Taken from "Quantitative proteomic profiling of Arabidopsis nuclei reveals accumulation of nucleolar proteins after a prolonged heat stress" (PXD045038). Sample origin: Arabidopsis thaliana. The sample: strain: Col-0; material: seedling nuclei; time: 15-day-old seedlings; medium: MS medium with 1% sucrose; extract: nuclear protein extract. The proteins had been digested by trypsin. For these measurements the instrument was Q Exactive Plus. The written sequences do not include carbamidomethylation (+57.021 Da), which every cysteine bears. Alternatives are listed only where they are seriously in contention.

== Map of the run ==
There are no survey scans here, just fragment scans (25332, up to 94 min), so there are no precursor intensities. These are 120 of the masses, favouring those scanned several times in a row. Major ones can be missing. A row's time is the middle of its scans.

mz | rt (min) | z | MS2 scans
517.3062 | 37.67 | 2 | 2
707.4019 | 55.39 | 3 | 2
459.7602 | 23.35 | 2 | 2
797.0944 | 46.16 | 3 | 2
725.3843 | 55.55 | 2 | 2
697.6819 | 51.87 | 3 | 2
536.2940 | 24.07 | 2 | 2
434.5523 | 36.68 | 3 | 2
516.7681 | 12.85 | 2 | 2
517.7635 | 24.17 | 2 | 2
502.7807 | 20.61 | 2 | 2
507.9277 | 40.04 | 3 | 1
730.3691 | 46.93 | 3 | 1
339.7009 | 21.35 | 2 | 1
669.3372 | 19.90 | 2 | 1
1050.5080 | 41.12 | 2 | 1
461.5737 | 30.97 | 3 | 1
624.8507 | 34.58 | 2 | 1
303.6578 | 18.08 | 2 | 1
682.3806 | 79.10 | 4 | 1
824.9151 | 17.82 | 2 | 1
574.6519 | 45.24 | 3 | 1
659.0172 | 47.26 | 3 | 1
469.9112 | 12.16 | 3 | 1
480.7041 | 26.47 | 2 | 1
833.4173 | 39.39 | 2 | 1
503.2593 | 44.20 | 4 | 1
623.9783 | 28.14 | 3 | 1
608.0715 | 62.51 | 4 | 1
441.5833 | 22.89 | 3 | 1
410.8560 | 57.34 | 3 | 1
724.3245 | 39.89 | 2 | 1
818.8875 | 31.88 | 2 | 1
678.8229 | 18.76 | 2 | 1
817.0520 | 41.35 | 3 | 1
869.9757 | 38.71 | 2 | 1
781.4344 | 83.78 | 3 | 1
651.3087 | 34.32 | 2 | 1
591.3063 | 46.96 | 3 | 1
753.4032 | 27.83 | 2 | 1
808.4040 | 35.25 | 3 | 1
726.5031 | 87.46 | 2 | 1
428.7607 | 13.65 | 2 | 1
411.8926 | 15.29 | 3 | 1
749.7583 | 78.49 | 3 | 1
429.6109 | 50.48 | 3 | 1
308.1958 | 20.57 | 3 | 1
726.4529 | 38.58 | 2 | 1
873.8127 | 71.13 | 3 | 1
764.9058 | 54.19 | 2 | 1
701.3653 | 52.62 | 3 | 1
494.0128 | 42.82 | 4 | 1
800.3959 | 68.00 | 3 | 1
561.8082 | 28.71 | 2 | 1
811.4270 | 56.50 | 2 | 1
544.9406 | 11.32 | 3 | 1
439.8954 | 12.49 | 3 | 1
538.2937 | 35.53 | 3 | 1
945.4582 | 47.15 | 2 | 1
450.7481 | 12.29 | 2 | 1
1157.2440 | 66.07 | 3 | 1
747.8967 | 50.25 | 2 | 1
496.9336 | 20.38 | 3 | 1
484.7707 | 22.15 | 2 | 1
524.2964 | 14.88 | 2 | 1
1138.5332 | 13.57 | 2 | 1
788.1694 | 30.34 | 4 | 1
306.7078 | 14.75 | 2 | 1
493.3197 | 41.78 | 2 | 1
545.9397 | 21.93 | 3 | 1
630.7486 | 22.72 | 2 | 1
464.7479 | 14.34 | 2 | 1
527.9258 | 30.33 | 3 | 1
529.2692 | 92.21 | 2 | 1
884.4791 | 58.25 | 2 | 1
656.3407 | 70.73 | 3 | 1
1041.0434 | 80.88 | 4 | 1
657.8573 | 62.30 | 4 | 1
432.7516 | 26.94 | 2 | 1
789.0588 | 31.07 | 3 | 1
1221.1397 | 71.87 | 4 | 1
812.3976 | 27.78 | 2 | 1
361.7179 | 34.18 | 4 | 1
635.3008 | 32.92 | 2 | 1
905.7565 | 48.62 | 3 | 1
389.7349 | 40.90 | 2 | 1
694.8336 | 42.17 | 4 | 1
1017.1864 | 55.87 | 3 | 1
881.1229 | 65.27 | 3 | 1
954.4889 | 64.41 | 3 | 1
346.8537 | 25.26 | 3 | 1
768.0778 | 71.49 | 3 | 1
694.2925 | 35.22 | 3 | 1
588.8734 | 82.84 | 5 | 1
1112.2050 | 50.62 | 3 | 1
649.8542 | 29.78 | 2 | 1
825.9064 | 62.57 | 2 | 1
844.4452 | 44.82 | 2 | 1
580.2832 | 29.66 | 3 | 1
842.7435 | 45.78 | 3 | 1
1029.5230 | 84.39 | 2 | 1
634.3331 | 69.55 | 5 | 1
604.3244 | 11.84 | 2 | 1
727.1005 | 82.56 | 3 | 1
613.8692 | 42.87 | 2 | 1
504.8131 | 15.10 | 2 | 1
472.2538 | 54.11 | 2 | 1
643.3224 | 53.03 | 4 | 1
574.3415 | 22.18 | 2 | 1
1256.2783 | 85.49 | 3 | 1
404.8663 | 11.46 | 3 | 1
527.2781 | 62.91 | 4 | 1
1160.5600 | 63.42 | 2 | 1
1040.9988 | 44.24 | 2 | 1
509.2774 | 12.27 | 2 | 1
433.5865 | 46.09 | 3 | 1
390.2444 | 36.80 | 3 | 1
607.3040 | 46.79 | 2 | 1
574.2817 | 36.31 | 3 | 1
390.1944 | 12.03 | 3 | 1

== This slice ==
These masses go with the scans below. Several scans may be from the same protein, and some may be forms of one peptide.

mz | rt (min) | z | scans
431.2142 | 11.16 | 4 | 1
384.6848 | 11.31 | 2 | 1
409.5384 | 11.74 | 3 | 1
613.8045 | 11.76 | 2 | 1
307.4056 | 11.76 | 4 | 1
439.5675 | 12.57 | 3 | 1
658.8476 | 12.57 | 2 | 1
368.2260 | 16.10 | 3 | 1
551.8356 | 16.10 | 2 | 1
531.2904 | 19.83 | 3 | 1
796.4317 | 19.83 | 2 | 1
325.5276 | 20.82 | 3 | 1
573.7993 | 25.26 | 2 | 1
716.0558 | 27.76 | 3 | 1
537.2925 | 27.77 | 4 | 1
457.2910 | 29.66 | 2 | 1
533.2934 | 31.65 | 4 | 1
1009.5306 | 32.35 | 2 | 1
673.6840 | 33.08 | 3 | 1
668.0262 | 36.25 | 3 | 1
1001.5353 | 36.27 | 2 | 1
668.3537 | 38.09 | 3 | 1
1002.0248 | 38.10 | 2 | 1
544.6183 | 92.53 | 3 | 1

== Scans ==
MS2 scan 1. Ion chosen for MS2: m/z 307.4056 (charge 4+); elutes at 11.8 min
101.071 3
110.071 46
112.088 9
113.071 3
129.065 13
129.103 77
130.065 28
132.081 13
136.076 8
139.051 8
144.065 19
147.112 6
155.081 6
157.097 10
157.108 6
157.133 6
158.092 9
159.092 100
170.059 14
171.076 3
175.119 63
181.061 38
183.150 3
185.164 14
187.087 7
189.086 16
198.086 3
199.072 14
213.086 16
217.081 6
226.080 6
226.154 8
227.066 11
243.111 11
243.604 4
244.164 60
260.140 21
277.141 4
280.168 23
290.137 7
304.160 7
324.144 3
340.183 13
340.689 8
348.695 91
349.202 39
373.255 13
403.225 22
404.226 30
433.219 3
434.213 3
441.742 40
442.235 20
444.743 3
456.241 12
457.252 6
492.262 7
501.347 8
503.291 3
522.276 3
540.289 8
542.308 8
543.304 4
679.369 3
Proposed sequence: QDTWHRVER
Chance of being right: 99%
Matched peaks:
mz,ion
175.119,y1
304.160,y2
403.225,y3
280.168,y4++
348.695,y5++
441.742,y6++
492.262,y7++
157.108,y1-H2O
158.092,y1-NH3
542.308,y4-NH3
679.369,y5-NH3
340.183,y5-NH3++
433.219,y6-NH3++
226.080,b2-H2O
227.066,b2-NH3
101.071,a1
189.086,int(DT-CO)
199.072,int(DT-H2O)
217.081,int(DT)
324.144,int(WH)
522.276,int(HRVE)
110.071,imm H
112.088,imm R-NH3
159.092,imm W

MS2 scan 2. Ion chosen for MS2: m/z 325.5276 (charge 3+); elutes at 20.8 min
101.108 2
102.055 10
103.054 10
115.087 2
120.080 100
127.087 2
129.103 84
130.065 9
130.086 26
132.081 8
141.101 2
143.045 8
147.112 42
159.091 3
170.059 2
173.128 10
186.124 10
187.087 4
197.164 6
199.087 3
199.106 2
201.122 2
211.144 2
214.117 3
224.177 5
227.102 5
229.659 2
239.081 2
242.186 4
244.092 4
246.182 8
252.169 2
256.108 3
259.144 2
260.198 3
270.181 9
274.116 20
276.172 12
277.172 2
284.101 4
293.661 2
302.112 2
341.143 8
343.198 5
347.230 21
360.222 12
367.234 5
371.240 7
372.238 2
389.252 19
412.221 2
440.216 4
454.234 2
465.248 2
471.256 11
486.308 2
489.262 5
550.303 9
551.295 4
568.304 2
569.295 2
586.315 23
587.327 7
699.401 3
Proposed sequence: FKLPENVK
Chance of being right: 99%
Matched peaks:
mz,ion
147.112,y1
246.182,y2
360.222,y3
489.262,y4
586.315,y5
293.661,y5++
699.401,y6
276.172,b2
389.252,b3
486.308,b4
129.103,y1-H2O
130.086,y1-NH3
343.198,y3-NH3
471.256,y4-H2O
568.304,y5-H2O
569.295,y5-NH3
259.144,b2-NH3
371.240,b3-H2O
186.124,b3-H2O++
199.106,int(PE-CO)
211.144,int(LP)
214.117,int(NV)
227.102,int(PE)
242.186,int(KL)
244.092,int(EN)
341.143,int(PEN)
101.108,imm K
102.055,imm E
120.080,imm F

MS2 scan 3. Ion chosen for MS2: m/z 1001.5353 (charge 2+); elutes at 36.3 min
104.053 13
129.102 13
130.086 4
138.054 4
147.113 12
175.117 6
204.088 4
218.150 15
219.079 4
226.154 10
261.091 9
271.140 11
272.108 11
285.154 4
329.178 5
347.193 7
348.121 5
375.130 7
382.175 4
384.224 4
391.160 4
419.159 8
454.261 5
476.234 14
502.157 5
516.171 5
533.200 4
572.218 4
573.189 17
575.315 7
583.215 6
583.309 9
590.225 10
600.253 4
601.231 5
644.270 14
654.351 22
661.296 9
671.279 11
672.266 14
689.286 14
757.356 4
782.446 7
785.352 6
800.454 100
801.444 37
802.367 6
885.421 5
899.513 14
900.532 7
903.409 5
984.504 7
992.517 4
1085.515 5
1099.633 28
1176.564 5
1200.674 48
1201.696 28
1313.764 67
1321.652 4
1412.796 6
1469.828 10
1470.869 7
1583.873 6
Proposed sequence: ASMENGVLTVTVPKVEEAK
Chance of being right: 99%
Matched peaks:
mz,ion
147.113,y1
218.150,y2
347.193,y3
476.234,y4
800.454,y7
899.513,y8
1099.633,y10
1200.674,y11
1313.764,y12
1469.828,y14
1583.873,y15
419.159,b4
533.200,b5
590.225,b6
689.286,b7
802.367,b8
903.409,b9
129.102,y1-H2O
130.086,y1-NH3
329.178,y3-H2O
782.446,y7-H2O
272.108,b3-H2O
516.171,b5-NH3
572.218,b6-H2O
573.189,b6-NH3
671.279,b7-H2O
672.266,b7-NH3
785.352,b8-NH3
885.421,b9-H2O
1085.515,b11-H2O
391.160,a4
661.296,a7
992.517,precursor-H2O++
219.079,int(SM)
226.154,int(PK)
261.091,int(ME)
271.140,int(NGV)
348.121,int(SME)
375.130,int(MEN)
384.224,int(NGVL)
454.261,int(PKVE)
583.309,int(PKVEE)
104.053,imm M

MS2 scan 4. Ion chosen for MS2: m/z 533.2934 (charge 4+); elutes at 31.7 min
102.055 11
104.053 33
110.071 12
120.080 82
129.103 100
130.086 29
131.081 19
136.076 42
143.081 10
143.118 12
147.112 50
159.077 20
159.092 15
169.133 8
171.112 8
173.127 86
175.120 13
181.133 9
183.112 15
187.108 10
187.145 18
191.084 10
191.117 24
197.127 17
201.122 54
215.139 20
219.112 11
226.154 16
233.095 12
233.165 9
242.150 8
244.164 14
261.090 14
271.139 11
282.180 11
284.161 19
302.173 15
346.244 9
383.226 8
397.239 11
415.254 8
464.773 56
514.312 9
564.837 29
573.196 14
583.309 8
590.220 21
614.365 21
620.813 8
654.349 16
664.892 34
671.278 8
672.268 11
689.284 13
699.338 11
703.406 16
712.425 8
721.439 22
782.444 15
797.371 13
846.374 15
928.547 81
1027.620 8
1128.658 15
Compared with scan 3, the neutral mass is about 128.09 Da heavier. Shared peaks include scan 3's b6, b7 and y1. Shifted by that mass: that scan's y2 to 346.244 (y3 here), y7 to 928.547 (y8 here), y8 to 1027.620 (y9 here).
Proposed sequence: ASMENGVLTVTVPKVEEAKK
Chance of being right: 99%
Matched peaks:
mz,ion
147.112,y1
346.244,y3
703.406,y6
928.547,y8
464.773,y8++
1027.620,y9
514.312,y9++
1128.658,y10
564.837,y10++
614.365,y11++
664.892,y12++
721.439,y13++
159.077,b2
590.220,b6
689.284,b7
129.103,y1-H2O
130.086,y1-NH3
712.425,y13-H2O++
573.196,b6-NH3
671.278,b7-H2O
672.268,b7-NH3
131.081,a2
271.139,int(NGV)
284.161,int(TVT-H2O)
302.173,int(TVT)
415.254,int(LTVT)
583.309,int(PKVEE)
654.349,int(PKVEEA)
102.055,imm E
104.053,imm M

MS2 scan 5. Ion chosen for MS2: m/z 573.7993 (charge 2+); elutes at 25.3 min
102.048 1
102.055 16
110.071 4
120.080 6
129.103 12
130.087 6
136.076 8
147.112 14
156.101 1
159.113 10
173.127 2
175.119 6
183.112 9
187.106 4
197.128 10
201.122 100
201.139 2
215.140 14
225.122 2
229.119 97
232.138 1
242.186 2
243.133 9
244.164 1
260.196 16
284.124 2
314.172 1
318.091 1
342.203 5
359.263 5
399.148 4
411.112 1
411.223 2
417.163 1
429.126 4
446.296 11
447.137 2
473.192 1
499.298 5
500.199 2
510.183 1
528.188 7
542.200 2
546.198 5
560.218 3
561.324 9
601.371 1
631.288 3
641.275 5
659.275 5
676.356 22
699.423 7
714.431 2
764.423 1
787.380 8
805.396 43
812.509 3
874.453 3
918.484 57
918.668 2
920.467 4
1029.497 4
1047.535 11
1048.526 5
Proposed sequence: VEIEDDSVLK
Chance of being right: 99%
Matched peaks:
mz,ion
147.112,y1
260.196,y2
359.263,y3
446.296,y4
561.324,y5
676.356,y6
805.396,y7
918.484,y8
1047.535,y9
229.119,b2
342.203,b3
129.103,y1-H2O
130.087,y1-NH3
242.186,y2-H2O
787.380,y7-H2O
1029.497,y9-H2O
201.122,a2
159.113,int(SV-CO)
187.106,int(SV)
215.140,int(EI-CO)
225.122,int(EI-H2O)
243.133,int(EI)
318.091,int(DDS)
417.163,int(DDSV)
447.137,int(EDDS)
473.192,int(IEDD)
102.055,imm E

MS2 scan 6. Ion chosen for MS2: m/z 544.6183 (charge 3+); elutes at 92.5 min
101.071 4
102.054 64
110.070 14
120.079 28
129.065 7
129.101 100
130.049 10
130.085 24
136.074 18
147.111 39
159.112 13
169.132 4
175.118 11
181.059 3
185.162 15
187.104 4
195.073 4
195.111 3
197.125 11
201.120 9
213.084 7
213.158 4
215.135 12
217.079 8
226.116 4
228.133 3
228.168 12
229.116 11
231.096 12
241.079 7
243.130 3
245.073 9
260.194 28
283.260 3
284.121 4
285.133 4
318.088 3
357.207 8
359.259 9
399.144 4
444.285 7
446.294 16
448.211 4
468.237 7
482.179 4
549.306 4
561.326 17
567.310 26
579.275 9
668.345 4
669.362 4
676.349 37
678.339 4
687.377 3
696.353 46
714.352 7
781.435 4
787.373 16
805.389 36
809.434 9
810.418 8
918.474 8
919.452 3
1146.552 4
Relative to scan 5, this peptide measures about 485.25 Da heavier. Recurring here: that scan's y1, y2, y3, y4, y5, y6, y7 and y8. Shifted by that mass: scan 5's b2 to 714.352 (b6 here).
Proposed sequence: EEVKVEIEDDSVLK
Chance of being right: 99%
Matched peaks:
mz,ion
147.111,y1
260.194,y2
359.259,y3
446.294,y4
561.326,y5
676.349,y6
805.389,y7
918.474,y8
687.377,y12++
714.352,b6
129.101,y1-H2O
130.085,y1-NH3
215.135,y4-NH3++
787.373,y7-H2O
241.079,b2-H2O
468.237,b4-H2O
567.310,b5-H2O
696.353,b6-H2O
809.434,b7-H2O
810.418,b7-NH3
102.054,a1
231.096,a2
185.162,int(VL-CO)
201.120,int(EV-CO)
213.158,int(VL)
217.079,int(ED-CO)
228.168,int(VK)
229.116,int(EV)
243.130,int(EI)
245.073,int(ED)

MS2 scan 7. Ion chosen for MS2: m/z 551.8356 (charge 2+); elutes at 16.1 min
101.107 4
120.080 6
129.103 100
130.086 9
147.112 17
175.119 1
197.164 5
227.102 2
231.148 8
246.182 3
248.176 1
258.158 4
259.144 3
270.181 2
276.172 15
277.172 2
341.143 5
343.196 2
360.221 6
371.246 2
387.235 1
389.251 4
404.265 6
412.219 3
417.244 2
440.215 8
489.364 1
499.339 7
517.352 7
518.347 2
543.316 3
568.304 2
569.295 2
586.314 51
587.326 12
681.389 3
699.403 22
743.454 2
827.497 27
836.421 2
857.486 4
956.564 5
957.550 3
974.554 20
Compared with scan 2, this peptide measures about 128.10 Da heavier. The peaks in common include that scan's y1, y2, y3, y5 and y6. Shifted by that mass: scan 2's b2 to 404.265 (b3 here), b3 to 517.352 (b4 here).
Proposed sequence: KFKLPENVK
Chance of being right: 99%
Matched peaks:
mz,ion
147.112,y1
246.182,y2
360.221,y3
586.314,y5
699.403,y6
827.497,y7
974.554,y8
276.172,b2
404.265,b3
517.352,b4
743.454,b6
857.486,b7
956.564,b8
129.103,y1-H2O
130.086,y1-NH3
343.196,y3-NH3
568.304,y5-H2O
569.295,y5-NH3
681.389,y6-H2O
957.550,y8-NH3
258.158,b2-H2O
259.144,b2-NH3
387.235,b3-NH3
499.339,b4-H2O
101.107,a1
248.176,a2
543.316,precursor-NH3++
227.102,int(PE)
341.143,int(PEN)
389.251,int(FKL)
440.215,int(PENV)
120.080,imm F

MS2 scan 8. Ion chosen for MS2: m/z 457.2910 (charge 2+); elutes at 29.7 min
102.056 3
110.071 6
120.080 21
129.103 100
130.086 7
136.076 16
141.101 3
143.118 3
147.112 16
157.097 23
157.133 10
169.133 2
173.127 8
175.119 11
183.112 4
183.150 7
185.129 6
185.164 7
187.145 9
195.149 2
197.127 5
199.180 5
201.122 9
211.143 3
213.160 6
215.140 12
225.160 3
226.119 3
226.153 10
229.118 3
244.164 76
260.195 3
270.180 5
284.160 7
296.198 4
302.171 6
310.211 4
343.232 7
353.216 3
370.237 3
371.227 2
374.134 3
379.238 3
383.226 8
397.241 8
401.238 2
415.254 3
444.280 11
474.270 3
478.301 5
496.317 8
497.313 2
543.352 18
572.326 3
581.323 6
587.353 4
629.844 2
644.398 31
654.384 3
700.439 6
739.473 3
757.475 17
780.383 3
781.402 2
Proposed sequence: GVLTVTVPK
Chance of being right: 99%
Matched peaks:
mz,ion
147.112,y1
244.164,y2
343.232,y3
444.280,y4
543.352,y5
644.398,y6
757.475,y7
379.238,y7++
157.097,b2
270.180,b3
371.227,b4
130.086,y1-NH3
226.153,y2-H2O
739.473,y7-H2O
370.237,y7-H2O++
353.216,b4-H2O
129.103,a2
169.133,int(VP-CO)
173.127,int(TV-CO)
183.112,int(TV-H2O)
185.164,int(VL-CO)
187.145,int(LT-CO)
197.127,int(VP)
201.122,int(TV)
213.160,int(VL)
215.140,int(LT)
284.160,int(TVT-H2O)
302.171,int(TVT)
397.241,int(VTVP)
401.238,int(TVTV)
415.254,int(LTVT)

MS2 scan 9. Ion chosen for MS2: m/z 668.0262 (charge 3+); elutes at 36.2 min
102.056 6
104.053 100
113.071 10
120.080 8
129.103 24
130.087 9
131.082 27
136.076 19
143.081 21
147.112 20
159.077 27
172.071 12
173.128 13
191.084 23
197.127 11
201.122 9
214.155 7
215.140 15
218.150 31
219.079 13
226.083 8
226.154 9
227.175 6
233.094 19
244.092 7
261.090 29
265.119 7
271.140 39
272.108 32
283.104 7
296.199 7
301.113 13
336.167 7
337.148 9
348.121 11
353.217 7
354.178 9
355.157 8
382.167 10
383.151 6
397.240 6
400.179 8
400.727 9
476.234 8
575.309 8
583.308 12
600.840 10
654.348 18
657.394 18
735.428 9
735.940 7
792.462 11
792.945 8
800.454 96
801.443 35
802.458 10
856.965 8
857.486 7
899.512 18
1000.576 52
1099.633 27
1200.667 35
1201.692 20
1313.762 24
The same neutral mass as scan 3, at another charge and at about the same time. Recurring here: scan 3's y1, y2, y4, y7, y8, y10, y11 and y12.
Proposed sequence: ASMENGVLTVTVPKVEEAK
Chance of being right: 99%
Matched peaks:
mz,ion
147.112,y1
218.150,y2
476.234,y4
575.309,y5
800.454,y7
400.727,y7++
899.512,y8
1000.576,y9
1099.633,y10
1200.667,y11
600.840,y11++
1313.762,y12
657.394,y12++
735.428,y14++
792.462,y15++
856.965,y16++
159.077,b2
129.103,y1-H2O
130.087,y1-NH3
201.122,y2-NH3
272.108,b3-H2O
131.082,a2
172.071,int(NG)
191.084,int(SM-CO)
197.127,int(VP)
215.140,int(LT)
219.079,int(SM)
226.083,int(EN-H2O)
226.154,int(PK)
233.094,int(ME-CO)
244.092,int(EN)
261.090,int(ME)
271.140,int(NGV)
283.104,int(ENG-H2O)
301.113,int(ENG)
348.121,int(SME)
397.240,int(VTVP)
400.179,int(ENGV)
583.308,int(PKVEE)
654.348,int(PKVEEA)
102.056,imm E
104.053,imm M

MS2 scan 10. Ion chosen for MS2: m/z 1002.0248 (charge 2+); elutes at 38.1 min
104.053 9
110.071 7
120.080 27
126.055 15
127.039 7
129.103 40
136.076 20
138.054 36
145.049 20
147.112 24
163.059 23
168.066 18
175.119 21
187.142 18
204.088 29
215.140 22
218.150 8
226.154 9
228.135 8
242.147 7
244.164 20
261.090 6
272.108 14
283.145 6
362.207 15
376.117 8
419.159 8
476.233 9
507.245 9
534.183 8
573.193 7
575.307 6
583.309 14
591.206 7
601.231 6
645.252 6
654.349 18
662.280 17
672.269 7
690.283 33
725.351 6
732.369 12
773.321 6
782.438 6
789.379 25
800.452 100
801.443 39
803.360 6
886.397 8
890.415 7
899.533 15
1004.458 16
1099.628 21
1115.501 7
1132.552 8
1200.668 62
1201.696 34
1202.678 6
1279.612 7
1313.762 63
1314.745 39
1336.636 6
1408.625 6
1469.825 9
Relative to scan 9, the neutral mass is about 0.98 Da heavier. Recurring here: scan 9's y2, y4, y5, y7, y8, y10, y11 and y12.
Proposed sequence: ASMEN[Deamidated]GVLTVTVPKVEEAK
Chance of being right: 99%
Matched peaks:
mz,ion
147.112,y1
218.150,y2
476.233,y4
575.307,y5
800.452,y7
899.533,y8
1099.628,y10
1200.668,y11
1313.762,y12
419.159,b4
534.183,b5
591.206,b6
690.283,b7
803.360,b8
129.103,y1-H2O
782.438,y7-H2O
272.108,b3-H2O
573.193,b6-H2O
672.269,b7-H2O
886.397,b9-H2O
662.280,a7
376.117,int(MEN[Deamidated])
583.309,int(PKVEE)
654.349,int(PKVEEA)
104.053,imm M

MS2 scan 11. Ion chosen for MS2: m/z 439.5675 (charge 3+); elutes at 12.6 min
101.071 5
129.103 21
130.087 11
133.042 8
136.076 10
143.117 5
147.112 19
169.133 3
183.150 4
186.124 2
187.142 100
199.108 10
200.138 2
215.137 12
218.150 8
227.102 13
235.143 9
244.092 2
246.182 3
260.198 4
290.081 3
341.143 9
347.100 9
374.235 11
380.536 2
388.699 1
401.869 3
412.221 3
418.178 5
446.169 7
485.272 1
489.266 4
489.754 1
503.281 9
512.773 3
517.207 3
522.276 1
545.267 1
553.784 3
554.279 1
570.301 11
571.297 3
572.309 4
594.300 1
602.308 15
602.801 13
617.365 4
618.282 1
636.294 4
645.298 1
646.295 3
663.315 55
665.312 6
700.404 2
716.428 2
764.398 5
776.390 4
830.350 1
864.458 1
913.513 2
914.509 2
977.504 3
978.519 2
Proposed sequence: LPENVKM[Oxidation]DQVK
Chance of being right: 99%
Matched peaks:
mz,ion
147.112,y1
246.182,y2
374.235,y3
489.266,y4
636.294,y5
764.398,y6
977.504,y8
553.784,y9++
602.308,y10++
401.869,y10+++
129.103,y1-H2O
130.087,y1-NH3
618.282,y5-H2O
913.513,y8-CH4SO
545.267,y9-NH3++
183.150,a2
101.071,imm Q
914.509,y8-CH4SO 13C

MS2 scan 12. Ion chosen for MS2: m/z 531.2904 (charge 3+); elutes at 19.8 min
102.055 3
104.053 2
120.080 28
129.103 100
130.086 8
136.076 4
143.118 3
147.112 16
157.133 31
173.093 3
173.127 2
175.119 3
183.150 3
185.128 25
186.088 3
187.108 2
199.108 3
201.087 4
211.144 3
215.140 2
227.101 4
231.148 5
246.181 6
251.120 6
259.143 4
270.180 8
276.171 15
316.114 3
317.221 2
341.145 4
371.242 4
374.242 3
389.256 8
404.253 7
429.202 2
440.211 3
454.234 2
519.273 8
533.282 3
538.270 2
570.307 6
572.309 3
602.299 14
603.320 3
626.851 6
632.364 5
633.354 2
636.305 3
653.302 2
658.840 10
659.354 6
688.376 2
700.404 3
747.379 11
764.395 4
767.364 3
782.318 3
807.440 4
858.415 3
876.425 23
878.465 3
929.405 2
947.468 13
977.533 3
Against scan 11, this peptide measures about 275.17 Da heavier. Recurring here: scan 11's y1, y2, y3, y5, y6 and y10++.
Proposed sequence: FKLPENVKM[Oxidation]DQVK
Chance of being right: 99%
Matched peaks:
mz,ion
147.112,y1
246.181,y2
374.242,y3
636.305,y5
764.395,y6
602.299,y10++
658.840,y11++
276.171,b2
389.256,b3
129.103,y1-H2O
130.086,y1-NH3
747.379,y6-NH3
570.307,y10-CH4SO++
626.851,y11-CH4SO++
259.143,b2-NH3
371.242,b3-H2O
341.145,int(PEN)
440.211,int(PENV)
102.055,imm E
104.053,imm M
120.080,imm F
Likely co-fragmented peptide: LAEDIDSAVK [z=2] - b2 185.128, y5 519.273, y6 632.364, y8 876.425, y9 947.468

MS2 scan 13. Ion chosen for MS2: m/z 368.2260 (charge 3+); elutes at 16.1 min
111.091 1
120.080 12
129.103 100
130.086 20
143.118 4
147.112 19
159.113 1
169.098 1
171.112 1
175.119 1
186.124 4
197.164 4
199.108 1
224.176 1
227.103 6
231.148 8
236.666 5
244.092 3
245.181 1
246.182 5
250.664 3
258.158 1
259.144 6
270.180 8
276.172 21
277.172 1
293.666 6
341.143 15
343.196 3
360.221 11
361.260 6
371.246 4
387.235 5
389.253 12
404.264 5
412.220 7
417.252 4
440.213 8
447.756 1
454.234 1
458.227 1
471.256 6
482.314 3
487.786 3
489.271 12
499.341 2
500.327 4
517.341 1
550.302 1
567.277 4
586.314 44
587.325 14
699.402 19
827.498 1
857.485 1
Same neutral mass as scan 7, at another charge and at about the same time. Shared peaks include that scan's b4, b7, y1, y2, y3, y5, y6 and y7.
Proposed sequence: KFKLPENVK
Chance of being right: 99%
Matched peaks:
mz,ion
147.112,y1
246.182,y2
360.221,y3
489.271,y4
586.314,y5
293.666,y5++
699.402,y6
827.498,y7
487.786,y8++
276.172,b2
404.264,b3
517.341,b4
857.485,b7
129.103,y1-H2O
130.086,y1-NH3
343.196,y3-NH3
471.256,y4-H2O
258.158,b2-H2O
259.144,b2-NH3
387.235,b3-NH3
499.341,b4-H2O
500.327,b4-NH3
250.664,b4-NH3++
199.108,int(PE-CO)
227.103,int(PE)
244.092,int(EN)
341.143,int(PEN)
389.253,int(FKL)
440.213,int(PENV)
120.080,imm F

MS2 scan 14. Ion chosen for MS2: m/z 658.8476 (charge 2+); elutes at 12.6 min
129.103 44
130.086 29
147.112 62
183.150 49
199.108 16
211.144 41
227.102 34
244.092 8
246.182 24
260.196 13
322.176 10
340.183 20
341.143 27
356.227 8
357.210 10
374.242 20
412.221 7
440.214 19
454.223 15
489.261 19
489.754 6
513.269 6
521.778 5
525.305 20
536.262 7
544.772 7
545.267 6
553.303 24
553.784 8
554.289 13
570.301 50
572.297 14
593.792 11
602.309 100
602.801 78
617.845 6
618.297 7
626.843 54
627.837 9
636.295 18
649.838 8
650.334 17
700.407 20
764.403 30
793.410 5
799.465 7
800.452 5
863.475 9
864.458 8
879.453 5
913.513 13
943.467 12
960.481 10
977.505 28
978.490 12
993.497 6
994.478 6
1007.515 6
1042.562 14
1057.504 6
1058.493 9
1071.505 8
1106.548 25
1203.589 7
Same neutral mass as scan 11, in a different charge state and at about the same time. Recurring here: scan 11's y2, y3, y4, y5, y6, y8, y9++ and y10++.
Proposed sequence: LPENVKM[Oxidation]DQVK
Chance of being right: 99%
Matched peaks:
mz,ion
147.112,y1
246.182,y2
374.242,y3
489.261,y4
636.295,y5
764.403,y6
863.475,y7
977.505,y8
1106.548,y9
553.784,y9++
1203.589,y10
602.309,y10++
211.144,b2
340.183,b3
454.223,b4
553.303,b5
943.467,b8
1071.505,b9
536.262,b9++
129.103,y1-H2O
130.086,y1-NH3
356.227,y3-H2O
357.210,y3-NH3
618.297,y5-H2O
799.465,y7-CH4SO
913.513,y8-CH4SO
960.481,y8-NH3
521.778,y9-CH4SO++
544.772,y9-H2O++
545.267,y9-NH3++
593.792,y10-NH3++
322.176,b3-H2O
879.453,b8-CH4SO
1007.515,b9-CH4SO
183.150,a2
525.305,a5
626.843,precursor-CH4SO++
649.838,precursor-H2O++
650.334,precursor-NH3++
199.108,int(PE-CO)
227.102,int(PE)
244.092,int(EN)
341.143,int(PEN)
440.214,int(PENV)

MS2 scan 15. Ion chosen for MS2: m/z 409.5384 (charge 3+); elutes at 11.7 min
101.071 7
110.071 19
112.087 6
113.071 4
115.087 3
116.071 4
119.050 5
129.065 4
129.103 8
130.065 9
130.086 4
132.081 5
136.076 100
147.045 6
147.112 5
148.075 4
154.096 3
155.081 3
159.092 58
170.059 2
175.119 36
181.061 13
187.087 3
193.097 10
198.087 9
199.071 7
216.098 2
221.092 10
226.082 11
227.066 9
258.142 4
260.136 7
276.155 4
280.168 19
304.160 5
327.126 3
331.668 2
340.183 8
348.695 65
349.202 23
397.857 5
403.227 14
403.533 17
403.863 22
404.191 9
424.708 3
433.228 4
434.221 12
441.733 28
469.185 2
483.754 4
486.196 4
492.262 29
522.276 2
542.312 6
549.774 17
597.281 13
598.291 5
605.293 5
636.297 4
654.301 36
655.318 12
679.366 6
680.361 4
The same neutral mass as scan 1, at another charge and at about the same time. The peaks in common include scan 1's y1, y2, y3, y4++, y5++, y6++ and y7++.
Proposed sequence: QDTWHRVER
Chance of being right: 99%
Matched peaks:
mz,ion
175.119,y1
304.160,y2
403.227,y3
280.168,y4++
348.695,y5++
441.733,y6++
492.262,y7++
549.774,y8++
542.312,y4-NH3
679.366,y5-NH3
340.183,y5-NH3++
433.228,y6-NH3++
483.754,y7-NH3++
226.082,b2-H2O
227.066,b2-NH3
327.126,b3-H2O
101.071,a1
216.098,a2
403.533,precursor-H2O+++
403.863,precursor-NH3+++
522.276,int(HRVE)
110.071,imm H
112.087,imm R-NH3
159.092,imm W

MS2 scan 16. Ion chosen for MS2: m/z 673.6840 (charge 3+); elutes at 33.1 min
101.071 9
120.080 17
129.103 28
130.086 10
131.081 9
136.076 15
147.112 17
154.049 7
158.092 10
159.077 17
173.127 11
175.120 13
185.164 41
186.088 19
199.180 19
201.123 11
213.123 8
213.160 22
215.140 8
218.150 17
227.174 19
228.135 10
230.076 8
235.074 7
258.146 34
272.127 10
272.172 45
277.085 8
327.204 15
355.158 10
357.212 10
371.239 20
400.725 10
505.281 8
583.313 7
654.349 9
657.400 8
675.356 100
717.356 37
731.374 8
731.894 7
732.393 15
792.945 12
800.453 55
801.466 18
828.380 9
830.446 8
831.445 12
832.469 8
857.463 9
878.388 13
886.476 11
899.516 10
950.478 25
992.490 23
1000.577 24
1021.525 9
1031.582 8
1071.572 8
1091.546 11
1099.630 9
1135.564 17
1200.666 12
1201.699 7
Against scan 10, the neutral mass is about 16.00 Da heavier. The peaks in common include that scan's y1, y2, y7, y8, y10 and y11.
Proposed sequence: ASM[Oxidation]EN[Deamidated]GVLTVTVPKVEEAK
Chance of being right: 90%
Matched peaks:
mz,ion
147.112,y1
218.150,y2
800.453,y7
400.725,y7++
899.516,y8
1000.577,y9
1099.630,y10
1200.666,y11
657.400,y12++
792.945,y15++
857.463,y16++
159.077,b2
129.103,y1-H2O
130.086,y1-NH3
201.123,y2-NH3
131.081,a2
357.212,int(KVE)

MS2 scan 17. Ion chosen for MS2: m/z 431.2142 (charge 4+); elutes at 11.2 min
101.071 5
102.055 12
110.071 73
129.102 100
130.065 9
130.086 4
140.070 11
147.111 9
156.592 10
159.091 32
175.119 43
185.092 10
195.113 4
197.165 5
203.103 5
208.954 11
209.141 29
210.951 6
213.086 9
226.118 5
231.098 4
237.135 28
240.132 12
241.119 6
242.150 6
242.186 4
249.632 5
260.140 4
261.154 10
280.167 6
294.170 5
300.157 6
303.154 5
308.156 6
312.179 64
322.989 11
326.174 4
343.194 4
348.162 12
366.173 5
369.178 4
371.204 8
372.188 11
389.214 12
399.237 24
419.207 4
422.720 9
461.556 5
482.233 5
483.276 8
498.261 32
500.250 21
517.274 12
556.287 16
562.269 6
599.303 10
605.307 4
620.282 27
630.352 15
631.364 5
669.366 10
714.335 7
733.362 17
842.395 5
Proposed sequence: HVEKEEKQDTWHR
Chance of being right: 99%
Matched peaks:
mz,ion
175.119,y1
312.179,y2
156.592,y2++
498.261,y3
249.632,y3++
599.303,y4
300.157,y4++
714.335,y5
842.395,y6
237.135,b2
366.173,b3
562.269,b9++
294.170,y2-H2O
241.119,y3-NH3++
348.162,b3-H2O
605.307,b5-H2O
303.154,b5-H2O++
209.141,a2
372.188,int(KQD)
101.071,imm Q
102.055,imm E
110.071,imm H
159.091,imm W

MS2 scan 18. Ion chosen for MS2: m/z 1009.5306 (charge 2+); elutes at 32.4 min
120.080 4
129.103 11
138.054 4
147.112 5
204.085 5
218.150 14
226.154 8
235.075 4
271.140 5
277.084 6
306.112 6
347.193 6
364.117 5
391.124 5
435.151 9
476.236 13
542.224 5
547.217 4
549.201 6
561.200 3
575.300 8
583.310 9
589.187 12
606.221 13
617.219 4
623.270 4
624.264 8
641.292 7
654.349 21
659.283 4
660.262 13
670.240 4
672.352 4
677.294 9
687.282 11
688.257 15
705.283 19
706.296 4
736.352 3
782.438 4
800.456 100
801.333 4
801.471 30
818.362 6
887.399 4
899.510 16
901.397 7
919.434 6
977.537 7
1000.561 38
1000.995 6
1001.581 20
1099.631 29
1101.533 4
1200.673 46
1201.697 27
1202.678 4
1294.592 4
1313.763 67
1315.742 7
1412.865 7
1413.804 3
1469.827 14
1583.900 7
Relative to scan 16, this peptide measures about 0.98 Da lighter. The peaks in common include that scan's y1, y2, y7, y8, y9, y10 and y11.
Proposed sequence: ASM[Oxidation]ENGVLTVTVPKVEEAK
Chance of being right: 99%
Matched peaks:
mz,ion
147.112,y1
218.150,y2
347.193,y3
476.236,y4
575.300,y5
800.456,y7
899.510,y8
1000.561,y9
1099.631,y10
1200.673,y11
1313.763,y12
1583.900,y15
306.112,b3
435.151,b4
549.201,b5
606.221,b6
705.283,b7
818.362,b8
919.434,b9
129.103,y1-H2O
782.438,y7-H2O
589.187,b6-NH3
687.282,b7-H2O
688.257,b7-NH3
801.333,b8-NH3
901.397,b9-H2O
1101.533,b11-H2O
677.294,a7
1000.995,precursor-NH3++
226.154,int(PK)
235.075,int(SM[Oxidation])
271.140,int(NGV)
277.084,int(M[Oxidation]E)
364.117,int(SM[Oxidation]E)
391.124,int(M[Oxidation]EN)
583.310,int(PKVEE)

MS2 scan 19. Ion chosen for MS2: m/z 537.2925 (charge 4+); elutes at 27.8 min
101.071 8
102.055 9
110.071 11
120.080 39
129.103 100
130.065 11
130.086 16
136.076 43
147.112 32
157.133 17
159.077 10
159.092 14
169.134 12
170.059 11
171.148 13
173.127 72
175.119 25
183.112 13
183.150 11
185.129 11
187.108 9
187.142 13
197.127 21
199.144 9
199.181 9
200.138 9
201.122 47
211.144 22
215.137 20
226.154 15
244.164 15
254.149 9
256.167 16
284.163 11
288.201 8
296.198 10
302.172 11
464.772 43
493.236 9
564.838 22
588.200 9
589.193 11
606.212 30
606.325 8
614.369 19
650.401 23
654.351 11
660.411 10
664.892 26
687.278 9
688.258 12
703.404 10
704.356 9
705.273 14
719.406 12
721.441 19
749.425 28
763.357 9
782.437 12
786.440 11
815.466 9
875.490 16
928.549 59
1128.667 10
Relative to scan 4, this peptide measures about 16.00 Da heavier. Shared peaks include scan 4's y6, y8, y8++, y10, y10++, y11++, y12++ and y13++. Moved by the same mass: that scan's b6 to 606.212.
Proposed sequence: ASM[Oxidation]ENGVLTVTVPKVEEAKK
Chance of being right: 90%
Matched peaks:
mz,ion
147.112,y1
703.404,y6
928.549,y8
464.772,y8++
1128.667,y10
564.838,y10++
614.369,y11++
664.892,y12++
721.441,y13++
159.077,b2
606.212,b6
129.103,y1-H2O
130.086,y1-NH3
588.200,b6-H2O
589.193,b6-NH3
687.278,b7-H2O
688.258,b7-NH3
284.163,int(TVT-H2O)
302.172,int(TVT)
654.351,int(PKVEEA)
102.055,imm E
Likely co-fragmented peptide: VVGVLLGSSSR [z=2] - y1 175.119, b2 199.144, b3 256.167, y5 493.236, y6 606.325, y7 719.406

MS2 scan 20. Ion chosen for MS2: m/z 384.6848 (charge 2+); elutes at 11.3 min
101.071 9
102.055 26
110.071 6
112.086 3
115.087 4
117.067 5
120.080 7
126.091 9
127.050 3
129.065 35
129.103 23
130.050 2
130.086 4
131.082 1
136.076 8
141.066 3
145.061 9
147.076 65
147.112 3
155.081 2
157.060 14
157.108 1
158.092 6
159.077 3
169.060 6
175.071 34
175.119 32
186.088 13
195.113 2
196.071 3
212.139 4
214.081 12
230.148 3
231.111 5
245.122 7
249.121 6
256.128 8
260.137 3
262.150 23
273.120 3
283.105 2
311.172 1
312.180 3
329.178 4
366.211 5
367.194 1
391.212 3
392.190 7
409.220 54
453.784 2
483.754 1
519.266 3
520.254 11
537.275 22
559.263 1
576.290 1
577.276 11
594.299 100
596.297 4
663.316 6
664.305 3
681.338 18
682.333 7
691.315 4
Proposed sequence: SSGQFSR
Chance of being right: 99%
Matched peaks:
mz,ion
175.119,y1
262.150,y2
409.220,y3
537.275,y4
594.299,y5
681.338,y6
175.071,b2
157.108,y1-H2O
158.092,y1-NH3
245.122,y2-NH3
391.212,y3-H2O
392.190,y3-NH3
519.266,y4-H2O
520.254,y4-NH3
260.137,y4-H2O++
576.290,y5-H2O
577.276,y5-NH3
663.316,y6-H2O
664.305,y6-NH3
157.060,b2-H2O
214.081,b3-H2O
147.076,a2
117.067,int(SG-CO)
127.050,int(SG-H2O)
145.061,int(SG)
186.088,int(GQ)
273.120,int(SGQ)
101.071,imm Q
112.086,imm R-NH3
120.080,imm F

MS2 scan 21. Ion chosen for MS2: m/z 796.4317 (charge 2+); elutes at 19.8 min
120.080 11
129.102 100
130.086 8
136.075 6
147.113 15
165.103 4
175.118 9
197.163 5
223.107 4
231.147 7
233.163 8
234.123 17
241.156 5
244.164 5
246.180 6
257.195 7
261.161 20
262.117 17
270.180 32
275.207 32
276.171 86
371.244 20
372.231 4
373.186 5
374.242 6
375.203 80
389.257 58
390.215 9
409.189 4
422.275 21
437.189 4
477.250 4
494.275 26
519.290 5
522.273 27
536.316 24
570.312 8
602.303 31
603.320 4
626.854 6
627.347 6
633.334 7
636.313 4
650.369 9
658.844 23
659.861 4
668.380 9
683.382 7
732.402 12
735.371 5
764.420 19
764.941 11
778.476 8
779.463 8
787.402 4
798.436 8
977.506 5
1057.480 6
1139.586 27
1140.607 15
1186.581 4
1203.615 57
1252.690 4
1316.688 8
Same neutral mass as scan 12, in a different charge state and at about the same time. Recurring here: that scan's b2, b3, y1, y2, y3, y5, y10++ and y11++.
Proposed sequence: FKLPENVKM[Oxidation]DQVK
Chance of being right: 98%
Matched peaks:
mz,ion
147.113,y1
246.180,y2
374.242,y3
636.313,y5
977.506,y8
1203.615,y10
602.303,y10++
1316.688,y11
658.844,y11++
276.171,b2
389.257,b3
129.102,y1-H2O
130.086,y1-NH3
1186.581,y10-NH3
1252.690,y11-CH4SO
626.854,y11-CH4SO++
371.244,b3-H2O
372.231,b3-NH3
120.080,imm F

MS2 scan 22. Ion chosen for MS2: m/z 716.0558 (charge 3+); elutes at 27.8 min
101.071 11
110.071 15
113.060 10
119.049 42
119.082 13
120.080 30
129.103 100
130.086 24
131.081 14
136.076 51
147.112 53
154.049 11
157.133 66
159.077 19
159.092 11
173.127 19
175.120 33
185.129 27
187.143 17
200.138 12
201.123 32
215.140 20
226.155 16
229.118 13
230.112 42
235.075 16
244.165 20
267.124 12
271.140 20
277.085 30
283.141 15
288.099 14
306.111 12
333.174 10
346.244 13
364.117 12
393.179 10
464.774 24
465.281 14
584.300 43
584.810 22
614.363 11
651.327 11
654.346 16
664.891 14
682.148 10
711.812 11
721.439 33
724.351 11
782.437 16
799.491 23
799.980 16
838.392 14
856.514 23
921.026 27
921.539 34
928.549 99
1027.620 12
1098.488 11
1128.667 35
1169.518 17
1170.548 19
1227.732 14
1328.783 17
Same neutral mass as scan 19, at another charge and at about the same time. The peaks in common include scan 19's b2, y1, y8, y8++, y10, y11++, y12++ and y13++.
Proposed sequence: ASM[Oxidation]ENGVLTVTVPKVEEAKK
Chance of being right: 99%
Matched peaks:
mz,ion
147.112,y1
346.244,y3
928.549,y8
464.774,y8++
1027.620,y9
1128.667,y10
1227.732,y11
614.363,y11++
1328.783,y12
664.891,y12++
721.439,y13++
799.491,y15++
856.514,y16++
921.026,y17++
159.077,b2
306.111,b3
129.103,y1-H2O
130.086,y1-NH3
288.099,b3-H2O
131.081,a2
271.140,int(NGV)
364.117,int(SM[Oxidation]E)
654.346,int(PKVEEA)

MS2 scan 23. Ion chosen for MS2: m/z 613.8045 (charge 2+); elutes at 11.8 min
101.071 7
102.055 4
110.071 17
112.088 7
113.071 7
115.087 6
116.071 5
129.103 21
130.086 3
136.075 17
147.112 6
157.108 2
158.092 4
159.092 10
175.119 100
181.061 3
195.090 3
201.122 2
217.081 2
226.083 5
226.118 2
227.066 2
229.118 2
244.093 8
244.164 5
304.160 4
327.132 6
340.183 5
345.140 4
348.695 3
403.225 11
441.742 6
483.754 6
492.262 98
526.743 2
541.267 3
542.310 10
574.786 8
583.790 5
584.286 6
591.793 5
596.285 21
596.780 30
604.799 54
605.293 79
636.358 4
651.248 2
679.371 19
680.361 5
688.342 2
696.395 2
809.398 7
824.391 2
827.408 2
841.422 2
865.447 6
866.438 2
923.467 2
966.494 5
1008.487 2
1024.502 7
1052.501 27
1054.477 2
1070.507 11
The same neutral mass as scan 15, in a different charge state and at about the same time. Shared peaks include scan 15's y1, y2, y3, y5++, y6++ and y7++.
Proposed sequence: QDTWHRVER
Chance of being right: 99%
Matched peaks:
mz,ion
175.119,y1
304.160,y2
403.225,y3
696.395,y5
348.695,y5++
441.742,y6++
492.262,y7++
244.093,b2
345.140,b3
824.391,b6
1052.501,b8
526.743,b8++
157.108,y1-H2O
158.092,y1-NH3
542.310,y4-NH3
679.371,y5-NH3
340.183,y5-NH3++
865.447,y6-NH3
966.494,y7-NH3
483.754,y7-NH3++
541.267,y8-NH3++
226.083,b2-H2O
227.066,b2-NH3
327.132,b3-H2O
651.248,b5-NH3
101.071,a1
1024.502,a8
604.799,precursor-H2O++
605.293,precursor-NH3++
201.122,int(VE-CO)
217.081,int(DT)
229.118,int(VE)
102.055,imm E
110.071,imm H
112.088,imm R-NH3
159.092,imm W

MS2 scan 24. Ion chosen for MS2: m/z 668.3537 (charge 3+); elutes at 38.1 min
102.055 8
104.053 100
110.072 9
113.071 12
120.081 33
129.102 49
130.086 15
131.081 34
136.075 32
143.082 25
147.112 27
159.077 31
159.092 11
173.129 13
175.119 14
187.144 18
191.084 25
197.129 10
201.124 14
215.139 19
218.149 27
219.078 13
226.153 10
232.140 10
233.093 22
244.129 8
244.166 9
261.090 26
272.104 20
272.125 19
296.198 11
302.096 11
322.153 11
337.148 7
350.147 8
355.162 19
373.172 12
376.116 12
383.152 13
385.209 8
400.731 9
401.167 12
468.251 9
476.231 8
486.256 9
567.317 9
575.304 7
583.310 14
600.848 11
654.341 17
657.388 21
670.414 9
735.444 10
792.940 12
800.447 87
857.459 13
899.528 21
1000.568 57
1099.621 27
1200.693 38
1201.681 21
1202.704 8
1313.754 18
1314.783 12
The same neutral mass as scan 10, at another charge and at about the same time. Shared peaks include that scan's y2, y4, y5, y7, y8, y10, y11 and y12.
Proposed sequence: ASMEN[Deamidated]GVLTVTVPKVEEAK
Chance of being right: 98%
Matched peaks:
mz,ion
147.112,y1
218.149,y2
476.231,y4
575.304,y5
800.447,y7
400.731,y7++
899.528,y8
1000.568,y9
1099.621,y10
1200.693,y11
600.848,y11++
1313.754,y12
657.388,y12++
735.444,y14++
792.940,y15++
857.459,y16++
159.077,b2
129.102,y1-H2O
130.086,y1-NH3
201.124,y2-NH3
272.104,b3-H2O
131.081,a2
187.144,int(LT-CO)
191.084,int(SM-CO)
197.129,int(VP)
215.139,int(LT)
219.078,int(SM)
226.153,int(PK)
233.093,int(ME-CO)
261.090,int(ME)
272.125,int(N[Deamidated]GV)
302.096,int(EN[Deamidated]G)
376.116,int(MEN[Deamidated])
385.209,int(N[Deamidated]GVL)
401.167,int(EN[Deamidated]GV)
486.256,int(KVEE)
583.310,int(PKVEE)
102.055,imm E
104.053,imm M

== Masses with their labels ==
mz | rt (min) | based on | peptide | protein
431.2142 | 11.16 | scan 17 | HVEKEEKQDTWHR | HSP17.8 (or a close relative)
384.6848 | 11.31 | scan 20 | SSGQFSR | HSP17.8
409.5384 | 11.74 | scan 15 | QDTWHRVER | HSP17.8 (or a close relative)
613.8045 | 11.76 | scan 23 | QDTWHRVER | HSP17.8 (or a close relative)
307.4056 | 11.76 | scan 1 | QDTWHRVER | HSP17.8 (or a close relative)
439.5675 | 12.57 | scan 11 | LPENVKM[Oxidation]DQVK | HSP17.8 (or a close relative)
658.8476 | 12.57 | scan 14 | LPENVKM[Oxidation]DQVK | HSP17.8 (or a close relative)
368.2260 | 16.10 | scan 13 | KFKLPENVK | HSP17.8
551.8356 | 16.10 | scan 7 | KFKLPENVK | HSP17.8
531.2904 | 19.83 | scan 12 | FKLPENVKM[Oxidation]DQVK | HSP17.8
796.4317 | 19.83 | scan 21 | FKLPENVKM[Oxidation]DQVK | HSP17.8
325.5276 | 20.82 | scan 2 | FKLPENVK | HSP17.8
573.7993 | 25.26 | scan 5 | VEIEDDSVLK | HSP17.8 (or a close relative)
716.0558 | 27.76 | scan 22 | ASM[Oxidation]ENGVLTVTVPKVEEAKK | HSP17.8
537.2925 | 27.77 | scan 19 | ASM[Oxidation]ENGVLTVTVPKVEEAKK | HSP17.8
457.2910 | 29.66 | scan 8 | GVLTVTVPK | HSP17.8 (or a close relative)
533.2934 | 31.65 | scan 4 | ASMENGVLTVTVPKVEEAKK | HSP17.8
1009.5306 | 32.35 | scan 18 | ASM[Oxidation]ENGVLTVTVPKVEEAK | HSP17.8
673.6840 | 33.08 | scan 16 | ASM[Oxidation]EN[Deamidated]GVLTVTVPKVEEAK | HSP17.8
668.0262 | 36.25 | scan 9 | ASMENGVLTVTVPKVEEAK | HSP17.8
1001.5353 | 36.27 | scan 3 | ASMENGVLTVTVPKVEEAK | HSP17.8
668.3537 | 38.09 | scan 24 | ASMEN[Deamidated]GVLTVTVPKVEEAK | HSP17.8
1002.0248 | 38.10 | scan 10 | ASMEN[Deamidated]GVLTVTVPKVEEAK | HSP17.8
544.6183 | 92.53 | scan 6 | EEVKVEIEDDSVLK | HSP17.8 (or a close relative)

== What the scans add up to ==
- Scans 1, 2, 3, 4, 5, 6, 7, 8, 9, 10, 11, 12, 13, 14, 15, 16, 17, 18, 19, 20, 21, 22, 23 and 24: 12 peptides of 17.8 kDa class I heat shock protein (HSP17.8, Q9LNW0). These scans cover residues 71-84 and 90-146 of its 157 residues. 6 of the peptides could also come from a close relative.